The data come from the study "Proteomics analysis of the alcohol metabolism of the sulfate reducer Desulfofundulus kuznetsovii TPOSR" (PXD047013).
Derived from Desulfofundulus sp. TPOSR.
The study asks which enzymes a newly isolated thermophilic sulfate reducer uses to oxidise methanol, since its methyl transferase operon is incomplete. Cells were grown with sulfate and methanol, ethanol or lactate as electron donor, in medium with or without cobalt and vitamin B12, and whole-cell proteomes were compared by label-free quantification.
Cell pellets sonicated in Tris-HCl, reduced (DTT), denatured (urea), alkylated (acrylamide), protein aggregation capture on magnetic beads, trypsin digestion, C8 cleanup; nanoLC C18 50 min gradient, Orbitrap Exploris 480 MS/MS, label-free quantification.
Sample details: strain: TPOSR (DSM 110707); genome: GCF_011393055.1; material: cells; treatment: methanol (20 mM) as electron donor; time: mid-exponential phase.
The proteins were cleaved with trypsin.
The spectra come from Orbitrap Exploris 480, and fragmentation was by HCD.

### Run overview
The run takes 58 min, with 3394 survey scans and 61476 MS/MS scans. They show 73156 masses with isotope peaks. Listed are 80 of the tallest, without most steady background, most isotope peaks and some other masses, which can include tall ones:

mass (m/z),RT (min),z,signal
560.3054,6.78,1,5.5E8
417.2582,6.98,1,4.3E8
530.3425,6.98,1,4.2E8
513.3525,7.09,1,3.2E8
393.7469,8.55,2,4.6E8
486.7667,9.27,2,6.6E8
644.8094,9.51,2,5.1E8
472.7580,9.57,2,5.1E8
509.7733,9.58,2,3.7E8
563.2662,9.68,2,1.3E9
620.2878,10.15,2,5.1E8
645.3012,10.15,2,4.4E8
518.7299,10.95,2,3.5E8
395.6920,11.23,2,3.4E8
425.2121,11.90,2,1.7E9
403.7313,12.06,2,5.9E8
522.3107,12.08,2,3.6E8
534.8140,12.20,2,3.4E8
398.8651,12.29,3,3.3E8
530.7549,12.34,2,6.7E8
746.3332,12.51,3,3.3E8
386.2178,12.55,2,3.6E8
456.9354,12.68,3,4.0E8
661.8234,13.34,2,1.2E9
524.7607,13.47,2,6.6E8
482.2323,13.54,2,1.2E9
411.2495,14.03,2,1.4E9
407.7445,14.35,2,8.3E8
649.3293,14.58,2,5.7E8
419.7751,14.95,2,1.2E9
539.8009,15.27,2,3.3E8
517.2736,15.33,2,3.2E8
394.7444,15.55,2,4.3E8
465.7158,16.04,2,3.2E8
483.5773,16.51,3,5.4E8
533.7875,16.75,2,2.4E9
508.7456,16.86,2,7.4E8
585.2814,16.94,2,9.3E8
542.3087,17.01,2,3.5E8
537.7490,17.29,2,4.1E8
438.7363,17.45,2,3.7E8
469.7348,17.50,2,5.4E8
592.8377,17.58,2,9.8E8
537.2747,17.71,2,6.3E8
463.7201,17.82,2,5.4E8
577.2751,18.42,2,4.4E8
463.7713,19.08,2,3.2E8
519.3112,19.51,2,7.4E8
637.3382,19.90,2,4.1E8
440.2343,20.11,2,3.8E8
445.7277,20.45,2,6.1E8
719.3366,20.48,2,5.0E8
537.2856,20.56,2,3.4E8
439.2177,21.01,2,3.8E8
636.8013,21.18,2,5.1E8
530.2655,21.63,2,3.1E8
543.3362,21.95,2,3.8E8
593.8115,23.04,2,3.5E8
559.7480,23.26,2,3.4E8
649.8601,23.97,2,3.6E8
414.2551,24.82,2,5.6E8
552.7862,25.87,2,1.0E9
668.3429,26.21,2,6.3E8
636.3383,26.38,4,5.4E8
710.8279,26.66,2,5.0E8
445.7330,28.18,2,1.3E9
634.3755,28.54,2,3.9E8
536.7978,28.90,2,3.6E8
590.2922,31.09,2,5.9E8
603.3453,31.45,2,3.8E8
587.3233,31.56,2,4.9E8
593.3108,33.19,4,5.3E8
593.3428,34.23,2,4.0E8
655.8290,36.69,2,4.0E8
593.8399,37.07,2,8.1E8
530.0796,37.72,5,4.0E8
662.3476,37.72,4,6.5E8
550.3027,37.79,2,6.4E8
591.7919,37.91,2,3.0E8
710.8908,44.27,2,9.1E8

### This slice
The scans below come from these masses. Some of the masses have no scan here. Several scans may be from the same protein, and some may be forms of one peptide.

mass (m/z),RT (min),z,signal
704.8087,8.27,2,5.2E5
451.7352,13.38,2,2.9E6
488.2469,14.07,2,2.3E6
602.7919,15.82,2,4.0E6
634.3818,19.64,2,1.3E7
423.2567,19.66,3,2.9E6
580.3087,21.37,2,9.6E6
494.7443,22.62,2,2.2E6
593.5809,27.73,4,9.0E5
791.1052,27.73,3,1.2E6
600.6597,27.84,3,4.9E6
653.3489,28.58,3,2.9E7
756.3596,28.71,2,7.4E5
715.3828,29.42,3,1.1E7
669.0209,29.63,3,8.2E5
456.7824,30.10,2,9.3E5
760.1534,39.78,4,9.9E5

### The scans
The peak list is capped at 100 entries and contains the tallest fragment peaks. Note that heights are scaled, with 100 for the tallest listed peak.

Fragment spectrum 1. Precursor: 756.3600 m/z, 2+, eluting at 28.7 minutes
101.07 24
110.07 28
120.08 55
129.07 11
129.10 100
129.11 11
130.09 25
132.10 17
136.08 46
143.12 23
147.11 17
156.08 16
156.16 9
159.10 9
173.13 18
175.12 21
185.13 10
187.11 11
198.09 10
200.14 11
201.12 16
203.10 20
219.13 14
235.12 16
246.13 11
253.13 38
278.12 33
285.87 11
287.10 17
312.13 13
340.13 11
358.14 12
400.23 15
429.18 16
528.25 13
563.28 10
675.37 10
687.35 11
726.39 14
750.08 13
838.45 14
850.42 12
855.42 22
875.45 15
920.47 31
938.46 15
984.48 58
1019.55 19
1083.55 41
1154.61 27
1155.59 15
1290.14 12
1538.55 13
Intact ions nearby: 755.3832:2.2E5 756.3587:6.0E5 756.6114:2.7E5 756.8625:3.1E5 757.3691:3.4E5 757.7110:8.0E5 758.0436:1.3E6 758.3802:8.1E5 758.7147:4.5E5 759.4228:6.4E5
Matched peaks:
147.11  y1
726.39  y6
855.42  y7
984.48  y8
1083.55  y9
1154.61  y10
287.10  b4
358.14  b5
429.18  b6
528.25  b7
129.10  y1-H2O
130.09  y1-NH3
1019.55  y9-CH4SO
340.13  b5-H2O
120.08  Imm-F
Candidate: GGGDAAVEEAM[Oxidation]FLTK
Assignment confidence: 0.99

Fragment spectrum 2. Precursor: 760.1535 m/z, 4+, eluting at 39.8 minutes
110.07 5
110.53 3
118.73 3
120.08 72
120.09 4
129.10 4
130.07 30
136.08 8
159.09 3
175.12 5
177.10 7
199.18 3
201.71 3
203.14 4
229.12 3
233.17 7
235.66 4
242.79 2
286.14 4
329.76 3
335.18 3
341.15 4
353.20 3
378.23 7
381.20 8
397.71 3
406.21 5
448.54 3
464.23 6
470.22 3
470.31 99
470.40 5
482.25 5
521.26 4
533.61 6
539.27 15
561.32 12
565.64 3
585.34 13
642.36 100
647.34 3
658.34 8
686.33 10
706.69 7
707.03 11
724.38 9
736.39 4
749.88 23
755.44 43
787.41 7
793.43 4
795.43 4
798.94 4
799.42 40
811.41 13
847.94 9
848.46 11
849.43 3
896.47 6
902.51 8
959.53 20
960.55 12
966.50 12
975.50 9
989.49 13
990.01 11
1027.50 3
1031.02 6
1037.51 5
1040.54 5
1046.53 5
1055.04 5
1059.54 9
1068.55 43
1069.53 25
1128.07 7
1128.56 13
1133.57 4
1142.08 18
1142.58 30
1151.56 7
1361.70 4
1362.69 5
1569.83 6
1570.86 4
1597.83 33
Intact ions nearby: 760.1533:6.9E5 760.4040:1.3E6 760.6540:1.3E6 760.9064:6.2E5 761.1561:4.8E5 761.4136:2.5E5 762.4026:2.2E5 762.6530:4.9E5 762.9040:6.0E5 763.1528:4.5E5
Matched peaks: no assignments
Candidate: unassigned

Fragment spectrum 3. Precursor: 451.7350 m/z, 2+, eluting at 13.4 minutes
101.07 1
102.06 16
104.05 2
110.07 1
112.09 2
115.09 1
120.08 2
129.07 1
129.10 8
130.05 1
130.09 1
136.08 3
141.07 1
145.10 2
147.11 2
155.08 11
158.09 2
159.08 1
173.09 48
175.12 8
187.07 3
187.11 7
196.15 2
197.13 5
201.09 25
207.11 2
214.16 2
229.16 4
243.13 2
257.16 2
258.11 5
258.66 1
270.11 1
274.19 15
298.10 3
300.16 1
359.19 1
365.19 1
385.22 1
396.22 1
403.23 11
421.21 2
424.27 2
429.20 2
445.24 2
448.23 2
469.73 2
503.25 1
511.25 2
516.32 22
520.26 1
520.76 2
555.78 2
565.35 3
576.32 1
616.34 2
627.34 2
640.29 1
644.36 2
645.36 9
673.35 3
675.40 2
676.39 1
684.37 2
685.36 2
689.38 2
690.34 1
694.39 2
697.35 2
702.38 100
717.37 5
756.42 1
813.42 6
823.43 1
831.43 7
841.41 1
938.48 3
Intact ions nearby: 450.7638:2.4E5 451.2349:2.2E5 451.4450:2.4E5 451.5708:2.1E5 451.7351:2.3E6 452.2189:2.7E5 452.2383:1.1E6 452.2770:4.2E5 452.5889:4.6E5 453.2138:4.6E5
Matched peaks:
175.12  y1
403.23  y3
516.32  y4
258.66  y4(2+)
645.36  y5
702.38  y6
831.43  y7
201.09  b2
258.11  b3
158.09  y1-NH3
385.22  y3-H2O
627.34  y5-H2O
684.37  y6-H2O
685.36  y6-NH3
813.42  y7-H2O
173.09  a2
159.08  internal EG-CO
187.07  internal EG
243.13  internal EL
300.16  internal GEL
429.20  internal EGEL
102.06  Imm-E
112.09  Imm-R-NH3
Candidate: AEGELVER
Assignment confidence: 0.80
Alternative assignments: AEGELEVR, probability 0.15
These differ by one swap of neighbours.

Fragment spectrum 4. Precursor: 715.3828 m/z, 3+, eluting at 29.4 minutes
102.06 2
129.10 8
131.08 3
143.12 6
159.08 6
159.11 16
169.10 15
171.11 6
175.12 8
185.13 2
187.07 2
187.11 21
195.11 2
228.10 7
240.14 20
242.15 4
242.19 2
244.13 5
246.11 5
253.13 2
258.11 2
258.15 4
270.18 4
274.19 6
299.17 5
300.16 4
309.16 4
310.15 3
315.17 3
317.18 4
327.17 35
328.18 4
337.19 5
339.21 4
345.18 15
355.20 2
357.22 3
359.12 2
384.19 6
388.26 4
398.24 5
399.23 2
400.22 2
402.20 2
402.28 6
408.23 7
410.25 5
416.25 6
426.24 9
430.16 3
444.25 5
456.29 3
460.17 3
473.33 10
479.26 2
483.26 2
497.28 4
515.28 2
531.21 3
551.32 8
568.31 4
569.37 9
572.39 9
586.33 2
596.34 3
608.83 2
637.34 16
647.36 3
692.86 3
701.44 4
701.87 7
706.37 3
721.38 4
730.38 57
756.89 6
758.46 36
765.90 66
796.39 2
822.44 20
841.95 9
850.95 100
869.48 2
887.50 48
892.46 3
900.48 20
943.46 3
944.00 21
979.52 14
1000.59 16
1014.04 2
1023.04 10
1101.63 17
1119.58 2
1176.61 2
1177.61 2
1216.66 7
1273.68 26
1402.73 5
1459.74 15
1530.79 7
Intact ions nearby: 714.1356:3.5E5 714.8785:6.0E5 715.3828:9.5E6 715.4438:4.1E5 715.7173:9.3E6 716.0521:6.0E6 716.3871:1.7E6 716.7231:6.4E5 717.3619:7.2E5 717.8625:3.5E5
Matched peaks:
175.12  y1
274.19  y2
402.28  y3
473.33  y4
572.39  y5
701.44  y6
758.46  y7
887.50  y8
1000.59  y9
1101.63  y10
551.32  y10(2+)
1216.66  y11
608.83  y11(2+)
1273.68  y12
637.34  y12(2+)
1402.73  y13
701.87  y13(2+)
1459.74  y14
730.38  y14(2+)
1530.79  y15
765.90  y15(2+)
822.44  y16(2+)
850.95  y17(2+)
900.48  y18(2+)
944.00  y19(2+)
979.52  y20(2+)
1023.04  y21(2+)
187.11  b2
258.15  b3
345.18  b4
444.25  b5
869.48  y8-H2O
692.86  y13-H2O(2+)
721.38  y14-H2O(2+)
756.89  y15-H2O(2+)
841.95  y17-H2O(2+)
1014.04  y21-H2O(2+)
169.10  b2-H2O
240.14  b3-H2O
327.17  b4-H2O
426.24  b5-H2O
483.26  b6-H2O
596.34  b7-H2O
159.11  a2
317.18  a4
416.25  a5
131.08  internal SA-CO
143.12  internal GL-CO
159.08  internal SA
171.11  internal GL
185.13  internal LA
187.07  internal GE
228.10  internal SAS-H2O
242.15  internal GLA
244.13  internal SVG
246.11  internal SAS
258.11  internal AGE
270.18  internal VGL
299.17  internal GLAG
300.16  internal IEG
315.17  internal ASVG
357.22  internal SVGL
359.12  internal GEGD
102.06  Imm-E
Candidate: VSASVGLAGEGDTIEGEVAKVR
Assignment confidence: 0.99

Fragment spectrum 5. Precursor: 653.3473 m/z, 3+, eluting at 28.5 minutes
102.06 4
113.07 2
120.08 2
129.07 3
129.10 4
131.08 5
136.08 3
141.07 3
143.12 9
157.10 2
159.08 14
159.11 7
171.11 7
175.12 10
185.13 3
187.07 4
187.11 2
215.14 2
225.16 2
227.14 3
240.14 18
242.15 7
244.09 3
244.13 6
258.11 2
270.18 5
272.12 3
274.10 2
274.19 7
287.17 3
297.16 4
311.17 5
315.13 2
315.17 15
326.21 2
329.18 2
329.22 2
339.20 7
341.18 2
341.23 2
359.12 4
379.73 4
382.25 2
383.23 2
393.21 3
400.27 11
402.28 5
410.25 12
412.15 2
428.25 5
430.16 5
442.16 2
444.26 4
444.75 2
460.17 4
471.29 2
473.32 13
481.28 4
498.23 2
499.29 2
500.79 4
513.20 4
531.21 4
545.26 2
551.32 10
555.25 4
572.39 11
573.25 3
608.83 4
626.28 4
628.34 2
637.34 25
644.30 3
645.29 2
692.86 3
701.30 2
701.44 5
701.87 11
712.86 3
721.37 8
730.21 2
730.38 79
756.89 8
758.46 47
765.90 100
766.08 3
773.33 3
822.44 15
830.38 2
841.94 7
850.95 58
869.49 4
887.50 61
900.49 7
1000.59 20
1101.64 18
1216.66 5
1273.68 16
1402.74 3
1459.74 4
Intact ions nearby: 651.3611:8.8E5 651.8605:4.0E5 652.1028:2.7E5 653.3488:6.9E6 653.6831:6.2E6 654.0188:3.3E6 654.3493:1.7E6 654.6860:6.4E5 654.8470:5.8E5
Compared with scan 4, the neutral mass is about 186.11 Da lighter. Shared peaks include scan 4's y13, y13(2+), y14, y14(2+), y15(2+), y16(2+), y17(2+) and y18(2+). Shifted by that mass: that scan's b4 to 159.08 (b2 here).
Matched peaks:
175.12  y1
274.19  y2
402.28  y3
473.32  y4
572.39  y5
701.44  y6
758.46  y7
379.73  y7(2+)
887.50  y8
444.26  y8(2+)
1000.59  y9
500.79  y9(2+)
1101.64  y10
551.32  y10(2+)
1216.66  y11
608.83  y11(2+)
1273.68  y12
637.34  y12(2+)
1402.74  y13
701.87  y13(2+)
1459.74  y14
730.38  y14(2+)
765.90  y15(2+)
822.44  y16(2+)
850.95  y17(2+)
900.49  y18(2+)
159.08  b2
315.17  b4
428.25  b5
499.29  b6
869.49  y8-H2O
628.34  y12-H2O(2+)
692.86  y13-H2O(2+)
721.37  y14-H2O(2+)
756.89  y15-H2O(2+)
841.94  y17-H2O(2+)
141.07  b2-H2O
240.14  b3-H2O
297.16  b4-H2O
410.25  b5-H2O
481.28  b6-H2O
131.08  a2
287.17  a4
471.29  a6
129.07  internal AG
129.10  internal VG-CO
143.12  internal GL-CO
157.10  internal VG
159.11  internal SV-CO
171.11  internal GL
185.13  internal LA
187.07  internal GE
187.11  internal SV
215.14  internal TI
242.15  internal GLA
244.09  internal GEG
244.13  internal SVG
258.11  internal AGE
270.18  internal VGL
274.10  internal GDT
315.13  internal AGEG
359.12  internal GEGD
102.06  Imm-E
Candidate: ASVGLAGEGDTIEGEVAKVR
Assignment confidence: 0.99

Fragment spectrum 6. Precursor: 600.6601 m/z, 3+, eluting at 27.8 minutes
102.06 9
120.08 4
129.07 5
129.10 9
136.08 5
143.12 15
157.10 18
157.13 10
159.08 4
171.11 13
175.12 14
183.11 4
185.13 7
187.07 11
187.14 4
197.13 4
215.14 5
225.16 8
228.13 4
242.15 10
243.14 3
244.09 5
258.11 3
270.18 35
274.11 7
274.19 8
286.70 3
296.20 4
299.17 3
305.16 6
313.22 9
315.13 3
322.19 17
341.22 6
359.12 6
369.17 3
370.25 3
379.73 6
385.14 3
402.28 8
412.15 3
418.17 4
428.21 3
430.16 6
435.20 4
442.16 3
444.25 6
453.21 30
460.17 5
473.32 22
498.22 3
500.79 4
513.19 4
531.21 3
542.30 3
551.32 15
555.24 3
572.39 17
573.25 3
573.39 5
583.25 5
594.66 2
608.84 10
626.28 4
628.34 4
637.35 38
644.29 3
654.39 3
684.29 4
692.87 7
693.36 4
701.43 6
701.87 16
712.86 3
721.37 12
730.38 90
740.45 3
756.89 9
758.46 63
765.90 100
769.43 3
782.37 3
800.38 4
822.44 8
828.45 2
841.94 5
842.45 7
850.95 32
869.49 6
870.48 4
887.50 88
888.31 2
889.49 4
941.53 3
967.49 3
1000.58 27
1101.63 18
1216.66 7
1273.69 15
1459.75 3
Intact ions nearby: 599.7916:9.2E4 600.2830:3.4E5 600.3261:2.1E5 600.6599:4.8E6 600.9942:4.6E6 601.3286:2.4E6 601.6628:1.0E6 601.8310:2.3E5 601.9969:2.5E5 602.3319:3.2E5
Relative to scan 5, this peptide measures about 158.06 Da lighter. The peaks in common include scan 5's y12, y12(2+), y13(2+), y14, y14(2+), y15(2+), y16(2+) and y17(2+). Moved by the same mass: scan 5's b6 to 341.22 (b4 here).
Matched peaks:
175.12  y1
274.19  y2
402.28  y3
473.32  y4
572.39  y5
286.70  y5(2+)
701.43  y6
758.46  y7
379.73  y7(2+)
887.50  y8
444.25  y8(2+)
1000.58  y9
500.79  y9(2+)
1101.63  y10
551.32  y10(2+)
1216.66  y11
608.84  y11(2+)
1273.69  y12
637.35  y12(2+)
701.87  y13(2+)
1459.75  y14
730.38  y14(2+)
765.90  y15(2+)
822.44  y16(2+)
850.95  y17(2+)
157.10  b2
270.18  b3
341.22  b4
800.38  b9
740.45  y7-H2O
869.49  y8-H2O
870.48  y8-NH3
628.34  y12-H2O(2+)
692.87  y13-H2O(2+)
721.37  y14-H2O(2+)
756.89  y15-H2O(2+)
841.94  y17-H2O(2+)
782.37  b9-H2O
129.10  a2
313.22  a4
594.66  precursor-H2O(3+)
129.07  internal AG
143.12  internal GL-CO
157.13  internal LA-CO
159.08  internal GE-CO
171.11  internal GL
185.13  internal LA
187.07  internal GE
187.14  internal TI-CO
197.13  internal TI-H2O
215.14  internal TI
242.15  internal GLA
243.14  internal IE
244.09  internal GEG
258.11  internal AGE
274.11  internal GDT
299.17  internal GLAG
315.13  internal AGEG
359.12  internal GEGD
102.06  Imm-E
842.45  y17-H2O(2+) M+1
Candidate: VGLAGEGDTIEGEVAKVR
Assignment confidence: 0.99

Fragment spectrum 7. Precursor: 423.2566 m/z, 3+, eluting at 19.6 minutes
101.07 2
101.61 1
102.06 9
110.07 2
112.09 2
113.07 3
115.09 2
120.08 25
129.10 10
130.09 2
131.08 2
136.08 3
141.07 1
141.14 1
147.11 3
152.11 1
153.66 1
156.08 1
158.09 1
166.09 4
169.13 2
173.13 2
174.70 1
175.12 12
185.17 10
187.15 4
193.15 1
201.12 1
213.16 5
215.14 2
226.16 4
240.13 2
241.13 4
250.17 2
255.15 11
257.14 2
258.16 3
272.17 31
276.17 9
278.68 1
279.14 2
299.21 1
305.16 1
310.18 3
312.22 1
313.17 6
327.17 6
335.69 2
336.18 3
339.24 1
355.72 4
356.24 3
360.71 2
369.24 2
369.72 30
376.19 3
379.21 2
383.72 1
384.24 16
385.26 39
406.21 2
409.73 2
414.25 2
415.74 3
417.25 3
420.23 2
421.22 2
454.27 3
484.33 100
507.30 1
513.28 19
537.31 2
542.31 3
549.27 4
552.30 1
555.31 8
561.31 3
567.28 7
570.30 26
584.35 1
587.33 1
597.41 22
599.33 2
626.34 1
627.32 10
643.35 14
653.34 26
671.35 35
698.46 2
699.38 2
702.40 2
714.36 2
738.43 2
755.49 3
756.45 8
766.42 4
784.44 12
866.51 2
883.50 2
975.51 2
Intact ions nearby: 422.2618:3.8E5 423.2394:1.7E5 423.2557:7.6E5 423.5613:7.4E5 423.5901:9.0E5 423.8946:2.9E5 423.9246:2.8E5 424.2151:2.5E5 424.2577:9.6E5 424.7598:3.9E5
Matched peaks:
175.12  y1
272.17  y2
385.26  y3
484.33  y4
597.41  y5
299.21  y5(2+)
698.46  y6
384.24  b4
513.28  b5
257.14  b5(2+)
570.30  b6
671.35  b7
784.44  b8
883.50  b9
158.09  y1-NH3
255.15  y2-NH3
369.24  y7-H2O(2+)
866.51  y8-H2O
653.34  b7-H2O
327.17  b7-H2O(2+)
766.42  b8-H2O
383.72  b8-H2O(2+)
542.31  a6
643.35  a7
417.25  precursor-H2O(3+)
185.17  internal IV-CO
187.15  internal TI-CO
213.16  internal IV
215.14  internal TI
102.06  Imm-E
112.09  Imm-R-NH3
Candidate: RGVAEGTIVIPR
Assignment confidence: 0.99

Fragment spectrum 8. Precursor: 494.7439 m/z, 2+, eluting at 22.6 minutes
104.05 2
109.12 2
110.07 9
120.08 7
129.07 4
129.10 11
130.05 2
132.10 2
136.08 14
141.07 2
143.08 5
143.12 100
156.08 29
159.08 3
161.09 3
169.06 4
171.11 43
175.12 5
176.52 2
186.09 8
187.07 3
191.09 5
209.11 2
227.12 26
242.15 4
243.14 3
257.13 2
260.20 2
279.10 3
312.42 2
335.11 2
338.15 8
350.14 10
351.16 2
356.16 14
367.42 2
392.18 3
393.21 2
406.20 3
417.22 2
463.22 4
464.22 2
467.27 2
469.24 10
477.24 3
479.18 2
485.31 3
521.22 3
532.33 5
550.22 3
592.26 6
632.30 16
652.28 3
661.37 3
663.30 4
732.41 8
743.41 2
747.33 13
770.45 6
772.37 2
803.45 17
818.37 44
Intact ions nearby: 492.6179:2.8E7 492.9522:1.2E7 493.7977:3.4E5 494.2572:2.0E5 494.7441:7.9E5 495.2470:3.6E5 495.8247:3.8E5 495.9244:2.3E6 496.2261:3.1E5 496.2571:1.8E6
Matched peaks:
156.08  y1
227.12  y2
356.16  y3
469.24  y4
632.30  y5
747.33  y6
818.37  y7
171.11  b2
242.15  b3
209.11  y2-H2O
338.15  y3-H2O
143.12  a2
159.08  internal AD-CO
187.07  internal AD
243.14  internal LE
279.10  internal DY
350.14  internal ADY
392.18  internal DYL
406.20  internal YLE
463.22  internal ADYL
477.24  internal YLEA
521.22  internal DYLE
110.07  Imm-H
136.08  Imm-Y
Candidate: AVADYLEAH
Assignment confidence: 0.99

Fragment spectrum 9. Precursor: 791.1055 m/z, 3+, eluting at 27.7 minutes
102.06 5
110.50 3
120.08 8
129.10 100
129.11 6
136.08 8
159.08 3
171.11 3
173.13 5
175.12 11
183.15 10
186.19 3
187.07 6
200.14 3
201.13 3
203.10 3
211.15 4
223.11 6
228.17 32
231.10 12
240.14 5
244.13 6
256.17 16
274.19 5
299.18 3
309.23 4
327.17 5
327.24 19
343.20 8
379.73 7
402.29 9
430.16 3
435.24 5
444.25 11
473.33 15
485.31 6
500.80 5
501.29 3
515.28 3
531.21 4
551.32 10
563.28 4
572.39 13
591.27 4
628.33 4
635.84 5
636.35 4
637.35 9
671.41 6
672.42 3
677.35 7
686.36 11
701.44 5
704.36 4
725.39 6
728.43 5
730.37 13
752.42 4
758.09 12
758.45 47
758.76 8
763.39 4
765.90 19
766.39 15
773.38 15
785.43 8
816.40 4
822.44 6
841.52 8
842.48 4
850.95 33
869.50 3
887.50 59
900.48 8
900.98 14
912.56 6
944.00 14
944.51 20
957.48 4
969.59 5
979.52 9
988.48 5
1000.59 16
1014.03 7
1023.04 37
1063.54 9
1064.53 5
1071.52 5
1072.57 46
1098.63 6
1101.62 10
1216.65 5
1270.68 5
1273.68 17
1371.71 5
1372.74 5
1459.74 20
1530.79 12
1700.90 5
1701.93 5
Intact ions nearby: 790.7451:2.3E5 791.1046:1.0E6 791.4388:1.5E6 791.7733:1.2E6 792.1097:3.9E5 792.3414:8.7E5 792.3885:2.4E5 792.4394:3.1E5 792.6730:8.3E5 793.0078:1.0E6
Matched peaks:
175.12  y1
274.19  y2
402.29  y3
887.50  y8
444.25  y8(2+)
1000.59  y9
500.80  y9(2+)
1101.62  y10
551.32  y10(2+)
1216.65  y11
1273.68  y12
637.35  y12(2+)
1459.74  y14
730.37  y14(2+)
1530.79  y15
765.90  y15(2+)
822.44  y16(2+)
1700.90  y17
850.95  y17(2+)
900.48  y18(2+)
944.00  y19(2+)
979.52  y20(2+)
1023.04  y21(2+)
1072.57  y22(2+)
758.09  y23(3+)
228.17  b2
327.24  b3
485.31  b5
671.41  b7
728.43  b8
841.52  b9
912.56  b10
969.59  b11
1098.63  b12
1270.68  b14
635.84  b14(2+)
1371.71  b15
686.36  b15(2+)
869.50  y8-H2O
435.24  y8-H2O(2+)
628.33  y12-H2O(2+)
1014.03  y21-H2O(2+)
211.15  b2-NH3
309.23  b3-H2O
677.35  b15-H2O(2+)
785.43  precursor-NH3(3+)
159.08  internal SA
171.11  internal GL
187.07  internal GE
244.13  internal SVG
343.20  internal TIAG
102.06  Imm-E
129.11  Imm-R
900.98  y18(2+) M+1
944.51  y19(2+) M+1
Candidate: VKVSASVGLAGEGDTIAGEVEKVR
Assignment confidence: 0.99

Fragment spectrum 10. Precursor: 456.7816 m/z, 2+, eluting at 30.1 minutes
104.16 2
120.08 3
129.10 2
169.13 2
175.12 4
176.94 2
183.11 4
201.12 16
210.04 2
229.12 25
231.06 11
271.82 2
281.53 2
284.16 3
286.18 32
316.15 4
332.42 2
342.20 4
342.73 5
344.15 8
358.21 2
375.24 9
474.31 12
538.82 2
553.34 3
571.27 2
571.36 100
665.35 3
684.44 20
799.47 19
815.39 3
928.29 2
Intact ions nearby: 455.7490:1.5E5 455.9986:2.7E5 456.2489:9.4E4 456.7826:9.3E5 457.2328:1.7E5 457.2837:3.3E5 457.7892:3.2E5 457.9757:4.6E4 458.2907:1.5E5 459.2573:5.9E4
Matched peaks:
175.12  y1
375.24  y3
474.31  y4
571.36  y5
286.18  y5(2+)
684.44  y6
342.73  y6(2+)
799.47  y7
229.12  b2
342.20  b3
358.21  y3-NH3
553.34  y5-H2O
201.12  a2
284.16  internal PVS
Candidate: LDLPVSLR
Assignment confidence: 0.99

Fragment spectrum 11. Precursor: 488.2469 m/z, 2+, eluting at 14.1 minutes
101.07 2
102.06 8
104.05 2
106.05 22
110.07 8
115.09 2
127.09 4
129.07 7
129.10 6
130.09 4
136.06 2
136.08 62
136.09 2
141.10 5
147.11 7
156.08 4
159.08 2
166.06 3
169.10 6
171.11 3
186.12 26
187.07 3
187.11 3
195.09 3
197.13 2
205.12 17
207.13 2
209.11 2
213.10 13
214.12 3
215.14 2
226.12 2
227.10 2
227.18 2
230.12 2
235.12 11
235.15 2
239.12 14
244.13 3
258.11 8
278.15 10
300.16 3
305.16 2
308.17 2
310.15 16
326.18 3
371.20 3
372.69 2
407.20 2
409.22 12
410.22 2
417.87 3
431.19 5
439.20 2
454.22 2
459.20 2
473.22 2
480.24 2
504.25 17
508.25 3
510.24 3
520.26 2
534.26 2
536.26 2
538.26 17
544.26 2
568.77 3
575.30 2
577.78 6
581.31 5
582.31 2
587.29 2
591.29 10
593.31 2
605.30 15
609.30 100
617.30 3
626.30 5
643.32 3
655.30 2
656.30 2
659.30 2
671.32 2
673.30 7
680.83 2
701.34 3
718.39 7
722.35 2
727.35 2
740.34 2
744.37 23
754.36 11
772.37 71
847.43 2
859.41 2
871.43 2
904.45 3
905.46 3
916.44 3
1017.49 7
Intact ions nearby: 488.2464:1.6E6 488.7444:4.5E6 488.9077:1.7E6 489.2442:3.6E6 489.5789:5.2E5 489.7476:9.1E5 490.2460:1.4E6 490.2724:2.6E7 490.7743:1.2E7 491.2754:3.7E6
Matched peaks:
147.11  y1
278.15  y2
407.20  y3
504.25  y4
605.30  y5
718.39  y6
847.43  y7
904.45  y8
129.07  b2
258.11  b3
371.20  b4
129.10  y1-H2O
130.09  y1-NH3
587.29  y5-H2O
101.07  a2
230.12  a3
102.06  Imm-E
104.05  Imm-M
Candidate: AGEITPEMK
Assignment confidence: 0.90

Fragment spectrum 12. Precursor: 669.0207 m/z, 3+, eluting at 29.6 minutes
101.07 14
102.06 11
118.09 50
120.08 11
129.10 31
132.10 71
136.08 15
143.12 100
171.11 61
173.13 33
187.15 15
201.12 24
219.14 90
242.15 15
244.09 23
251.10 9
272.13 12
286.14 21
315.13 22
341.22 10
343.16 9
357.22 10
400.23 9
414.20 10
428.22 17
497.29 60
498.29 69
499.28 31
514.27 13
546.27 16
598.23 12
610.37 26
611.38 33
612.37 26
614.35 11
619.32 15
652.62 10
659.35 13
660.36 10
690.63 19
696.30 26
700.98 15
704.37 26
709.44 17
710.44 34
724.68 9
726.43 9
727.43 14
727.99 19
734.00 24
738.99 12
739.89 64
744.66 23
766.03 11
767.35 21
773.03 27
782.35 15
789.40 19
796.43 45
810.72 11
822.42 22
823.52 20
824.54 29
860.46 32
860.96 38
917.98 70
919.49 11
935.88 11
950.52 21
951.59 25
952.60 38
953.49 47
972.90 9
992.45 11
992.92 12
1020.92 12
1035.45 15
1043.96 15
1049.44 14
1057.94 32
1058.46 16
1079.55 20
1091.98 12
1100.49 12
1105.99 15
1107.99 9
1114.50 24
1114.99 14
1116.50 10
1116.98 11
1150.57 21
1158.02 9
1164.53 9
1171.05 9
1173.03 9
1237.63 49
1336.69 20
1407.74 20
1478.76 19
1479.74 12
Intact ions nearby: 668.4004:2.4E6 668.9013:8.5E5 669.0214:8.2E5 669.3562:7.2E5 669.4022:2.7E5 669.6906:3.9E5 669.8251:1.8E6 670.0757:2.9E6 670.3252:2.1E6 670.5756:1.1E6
Matched peaks:
546.27  y4
659.35  y5
822.42  y6
950.52  y7
1079.55  y8
1150.57  y9
1237.63  y10
619.32  y10(2+)
1336.69  y11
1407.74  y12
704.37  y12(2+)
1478.76  y13
739.89  y13(2+)
796.43  y14(2+)
860.46  y16(2+)
917.98  y17(2+)
953.49  y18(2+)
171.11  b2
286.14  b3
343.16  b4
414.20  b5
143.12  a2
242.15  internal GAI
244.09  internal ADG
315.13  internal ADGA
101.07  Imm-Q
102.06  Imm-E
136.08  Imm-Y
860.96  y16(2+) M+1
Candidate: VADGAIAAVSAEKYLEQNR
Assignment confidence: 0.99

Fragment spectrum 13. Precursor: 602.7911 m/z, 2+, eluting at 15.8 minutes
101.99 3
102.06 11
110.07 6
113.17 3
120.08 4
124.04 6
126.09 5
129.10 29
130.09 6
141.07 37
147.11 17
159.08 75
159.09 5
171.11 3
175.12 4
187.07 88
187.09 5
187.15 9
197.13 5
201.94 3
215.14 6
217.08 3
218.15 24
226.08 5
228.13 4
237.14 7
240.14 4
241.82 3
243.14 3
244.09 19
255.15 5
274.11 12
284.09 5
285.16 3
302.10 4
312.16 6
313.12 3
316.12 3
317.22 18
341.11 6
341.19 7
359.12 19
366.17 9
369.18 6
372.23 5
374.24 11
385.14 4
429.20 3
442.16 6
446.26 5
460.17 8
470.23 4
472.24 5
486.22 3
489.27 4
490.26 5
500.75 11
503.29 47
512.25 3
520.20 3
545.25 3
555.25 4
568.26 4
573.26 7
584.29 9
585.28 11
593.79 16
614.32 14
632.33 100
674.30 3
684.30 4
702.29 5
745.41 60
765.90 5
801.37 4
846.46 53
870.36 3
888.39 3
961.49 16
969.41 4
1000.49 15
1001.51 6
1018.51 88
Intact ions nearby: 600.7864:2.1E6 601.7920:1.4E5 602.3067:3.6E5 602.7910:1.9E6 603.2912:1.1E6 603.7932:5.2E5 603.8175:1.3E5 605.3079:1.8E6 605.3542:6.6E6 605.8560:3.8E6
Matched peaks:
147.11  y1
218.15  y2
317.22  y3
446.26  y4
503.29  y5
632.33  y6
745.41  y7
846.46  y8
961.49  y9
1018.51  y10
187.07  b2
244.09  b3
359.12  b4
460.17  b5
573.26  b6
702.29  b7
129.10  y1-H2O
130.09  y1-NH3
614.32  y6-H2O
472.24  y9-H2O(2+)
1000.49  y10-H2O
500.75  y10-H2O(2+)
226.08  b3-H2O
341.11  b4-H2O
442.16  b5-H2O
555.25  b6-H2O
870.36  b9-H2O
969.41  b10-H2O
159.08  a2
674.30  a7
593.79  precursor-H2O(2+)
171.11  internal VA
187.15  internal TI-CO
197.13  internal TI-H2O
215.14  internal TI
217.08  internal DT
243.14  internal IE
274.11  internal GDT
284.09  internal EGD-H2O
302.10  internal EGD
316.12  internal EGE
429.20  internal IEGE
102.06  Imm-E
Candidate: GEGDTIEGEVAK
Assignment confidence: 0.99

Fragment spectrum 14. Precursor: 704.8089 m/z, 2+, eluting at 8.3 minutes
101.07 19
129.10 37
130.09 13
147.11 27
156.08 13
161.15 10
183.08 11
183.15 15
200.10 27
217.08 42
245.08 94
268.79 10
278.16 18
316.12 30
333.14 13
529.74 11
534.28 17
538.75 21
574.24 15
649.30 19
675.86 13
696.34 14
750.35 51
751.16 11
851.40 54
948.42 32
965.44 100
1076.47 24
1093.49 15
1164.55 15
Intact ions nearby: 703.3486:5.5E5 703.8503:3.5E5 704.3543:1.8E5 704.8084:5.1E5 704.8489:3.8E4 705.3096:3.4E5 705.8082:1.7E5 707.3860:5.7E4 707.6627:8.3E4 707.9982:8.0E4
Matched peaks:
147.11  y1
278.16  y2
534.28  y4
649.30  y5
750.35  y6
851.40  y7
965.44  y8
1093.49  y9
1164.55  y10
245.08  b2
316.12  b3
129.10  y1-H2O
130.09  y1-NH3
948.42  y8-NH3
1076.47  y9-NH3
538.75  y9-NH3(2+)
217.08  a2
200.10  internal AQ
101.07  Imm-Q
Candidate: DEAQNTTDQQMK
Assignment confidence: 0.99

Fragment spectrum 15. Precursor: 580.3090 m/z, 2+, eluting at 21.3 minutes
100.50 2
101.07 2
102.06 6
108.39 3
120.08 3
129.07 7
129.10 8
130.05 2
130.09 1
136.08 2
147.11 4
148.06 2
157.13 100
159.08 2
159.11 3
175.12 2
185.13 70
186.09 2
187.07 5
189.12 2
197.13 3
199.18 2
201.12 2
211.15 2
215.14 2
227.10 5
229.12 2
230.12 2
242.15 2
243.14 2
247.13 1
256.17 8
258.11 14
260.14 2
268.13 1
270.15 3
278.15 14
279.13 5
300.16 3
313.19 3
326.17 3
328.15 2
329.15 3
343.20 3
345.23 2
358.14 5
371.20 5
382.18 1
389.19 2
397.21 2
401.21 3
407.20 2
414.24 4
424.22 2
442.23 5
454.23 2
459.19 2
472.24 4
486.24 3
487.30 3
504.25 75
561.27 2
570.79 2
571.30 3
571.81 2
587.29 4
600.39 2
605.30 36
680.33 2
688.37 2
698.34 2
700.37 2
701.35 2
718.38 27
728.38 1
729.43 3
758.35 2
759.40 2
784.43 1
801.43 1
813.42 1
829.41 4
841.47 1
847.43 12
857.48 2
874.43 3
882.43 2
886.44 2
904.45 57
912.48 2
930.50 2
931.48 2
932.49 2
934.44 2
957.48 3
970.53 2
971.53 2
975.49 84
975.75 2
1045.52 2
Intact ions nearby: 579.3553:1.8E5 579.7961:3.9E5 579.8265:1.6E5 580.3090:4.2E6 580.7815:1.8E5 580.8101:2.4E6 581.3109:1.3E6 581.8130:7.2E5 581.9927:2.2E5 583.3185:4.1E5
Against scan 11, the neutral mass is about 184.12 Da heavier. The peaks in common include that scan's y1, y2, y3, y4, y5, y6, y7 and y8. Shifted by that mass: scan 11's b2 to 313.19 (b4 here), b3 to 442.23 (b5 here).
Matched peaks:
147.11  y1
278.15  y2
407.20  y3
504.25  y4
605.30  y5
718.38  y6
847.43  y7
904.45  y8
975.49  y9
185.13  b2
256.17  b3
313.19  b4
442.23  b5
129.10  y1-H2O
130.09  y1-NH3
260.14  y2-H2O
389.19  y3-H2O
486.24  y4-H2O
587.29  y5-H2O
700.37  y6-H2O
701.35  y6-NH3
886.44  y8-H2O
957.48  y9-H2O
157.13  a2
414.24  a5
101.07  internal AG-CO
129.07  internal AG
159.08  internal GE-CO
187.07  internal GE
197.13  internal IT-H2O
215.14  internal IT
227.10  internal PE
242.15  internal LAG
243.14  internal EI
258.11  internal AGE
300.16  internal GEI
328.15  internal TPE
358.14  internal PEM
371.20  internal LAGE
401.21  internal GEIT
459.19  internal TPEM
102.06  Imm-E
Candidate: ALAGEITPEMK
Assignment confidence: 0.99

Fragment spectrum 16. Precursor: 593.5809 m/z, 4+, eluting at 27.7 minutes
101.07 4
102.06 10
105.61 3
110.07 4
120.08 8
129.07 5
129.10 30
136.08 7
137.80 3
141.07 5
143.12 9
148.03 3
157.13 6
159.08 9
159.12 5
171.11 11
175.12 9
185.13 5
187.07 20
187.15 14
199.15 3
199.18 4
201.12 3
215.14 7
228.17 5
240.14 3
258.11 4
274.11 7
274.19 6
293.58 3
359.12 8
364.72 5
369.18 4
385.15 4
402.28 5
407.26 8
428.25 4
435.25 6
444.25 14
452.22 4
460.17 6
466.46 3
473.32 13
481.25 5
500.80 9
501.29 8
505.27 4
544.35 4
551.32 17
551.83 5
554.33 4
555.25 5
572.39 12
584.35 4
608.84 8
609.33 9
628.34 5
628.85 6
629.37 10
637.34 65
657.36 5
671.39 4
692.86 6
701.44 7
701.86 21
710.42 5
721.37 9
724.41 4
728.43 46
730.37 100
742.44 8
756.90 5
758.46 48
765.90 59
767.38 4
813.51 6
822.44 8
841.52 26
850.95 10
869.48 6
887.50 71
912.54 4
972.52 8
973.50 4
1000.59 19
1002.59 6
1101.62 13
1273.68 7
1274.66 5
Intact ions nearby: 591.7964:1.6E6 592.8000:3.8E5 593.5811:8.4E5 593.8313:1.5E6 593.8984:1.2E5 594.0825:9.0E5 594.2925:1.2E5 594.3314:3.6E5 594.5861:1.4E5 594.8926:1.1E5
Same neutral mass as scan 9, in a different charge state and at about the same time. Recurring here: that scan's y10, y10(2+), y12, y12(2+), y14(2+), y15(2+), y16(2+) and y17(2+).
Matched peaks:
175.12  y1
274.19  y2
402.28  y3
887.50  y8
444.25  y8(2+)
1000.59  y9
500.80  y9(2+)
1101.62  y10
551.32  y10(2+)
608.84  y11(2+)
1273.68  y12
637.34  y12(2+)
701.86  y13(2+)
730.37  y14(2+)
765.90  y15(2+)
822.44  y16(2+)
850.95  y17(2+)
228.17  b2
728.43  b8
364.72  b8(2+)
841.52  b9
869.48  y8-H2O
435.25  y8-H2O(2+)
628.34  y12-H2O(2+)
692.86  y13-H2O(2+)
721.37  y14-H2O(2+)
756.90  y15-H2O(2+)
554.33  b6-H2O
710.42  b8-H2O
101.07  internal AG-CO
129.07  internal AG
141.07  internal SA-H2O
143.12  internal GL-CO
157.13  internal LA-CO
159.08  internal SA
171.11  internal GL
185.13  internal LA
187.07  internal GE
187.15  internal TI-CO
215.14  internal TI
258.11  internal AGE
274.11  internal GDT
359.12  internal GEGD
102.06  Imm-E
609.33  y11(2+) M+1
Candidate: VKVSASVGLAGEGDTIAGEVEKVR
Assignment confidence: 0.99

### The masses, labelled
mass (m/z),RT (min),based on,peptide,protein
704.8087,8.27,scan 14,DEAQNTTDQQMK,PhoH-like protein (A0A1M6A8M2)
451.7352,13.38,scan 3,AEGELVER (uncertain),"CRISPR-associated helicase, Cas3 family (A0A1M6FEN1), if the peptide is right"
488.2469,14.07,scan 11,AGEITPEMK,Phosphomethylpyrimidine synthase (A0A1M6M6L5)
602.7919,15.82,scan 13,GEGDTIEGEVAK,Phosphomethylpyrimidine synthase (A0A1M6M6L5)
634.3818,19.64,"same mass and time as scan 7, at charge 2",RGVAEGTIVIPR,Phosphomethylpyrimidine synthase (A0A1M6M6L5)
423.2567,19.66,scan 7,RGVAEGTIVIPR,Phosphomethylpyrimidine synthase (A0A1M6M6L5)
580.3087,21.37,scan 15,ALAGEITPEMK,Phosphomethylpyrimidine synthase (A0A1M6M6L5)
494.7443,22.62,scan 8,AVADYLEAH,Phosphoglucomutase (A0A1M6I1P1)
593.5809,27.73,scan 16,VKVSASVGLAGEGDTIAGEVEKVR,a variant or close relative of Phosphomethylpyrimidine synthase (A0A1M6M6L5)
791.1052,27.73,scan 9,VKVSASVGLAGEGDTIAGEVEKVR,a variant or close relative of Phosphomethylpyrimidine synthase (A0A1M6M6L5)
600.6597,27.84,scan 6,VGLAGEGDTIEGEVAKVR,Phosphomethylpyrimidine synthase (A0A1M6M6L5)
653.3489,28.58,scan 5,ASVGLAGEGDTIEGEVAKVR,Phosphomethylpyrimidine synthase (A0A1M6M6L5)
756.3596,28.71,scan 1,GGGDAAVEEAM[Oxidation]FLTK,Thioredoxin reductase (A0A1M6DIU9)
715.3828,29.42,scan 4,VSASVGLAGEGDTIEGEVAKVR,Phosphomethylpyrimidine synthase (A0A1M6M6L5)
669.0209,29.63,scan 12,VADGAIAAVSAEKYLEQNR,Thioredoxin reductase (A0A1M6DIU9)
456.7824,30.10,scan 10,LDLPVSLR,"CRISPR-associated helicase, Cas3 family (A0A1M6FEN1)"
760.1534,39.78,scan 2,unknown,-

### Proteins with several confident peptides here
- Scans 1 and 12: 2 peptides of Thioredoxin reductase (SAMN02745219_00932, A0A1M6DIU9, Desulfofundulus thermosubterraneus). These scans cover residues 148-162 and 286-304 of its 304 residues.
- Scans 4, 5, 6, 7, 9, 11, 13, 15 and 16: 8 peptides of Phosphomethylpyrimidine synthase (SAMN02745219_03344, A0A1M6M6L5, Desulfofundulus thermosubterraneus) or of its close relatives.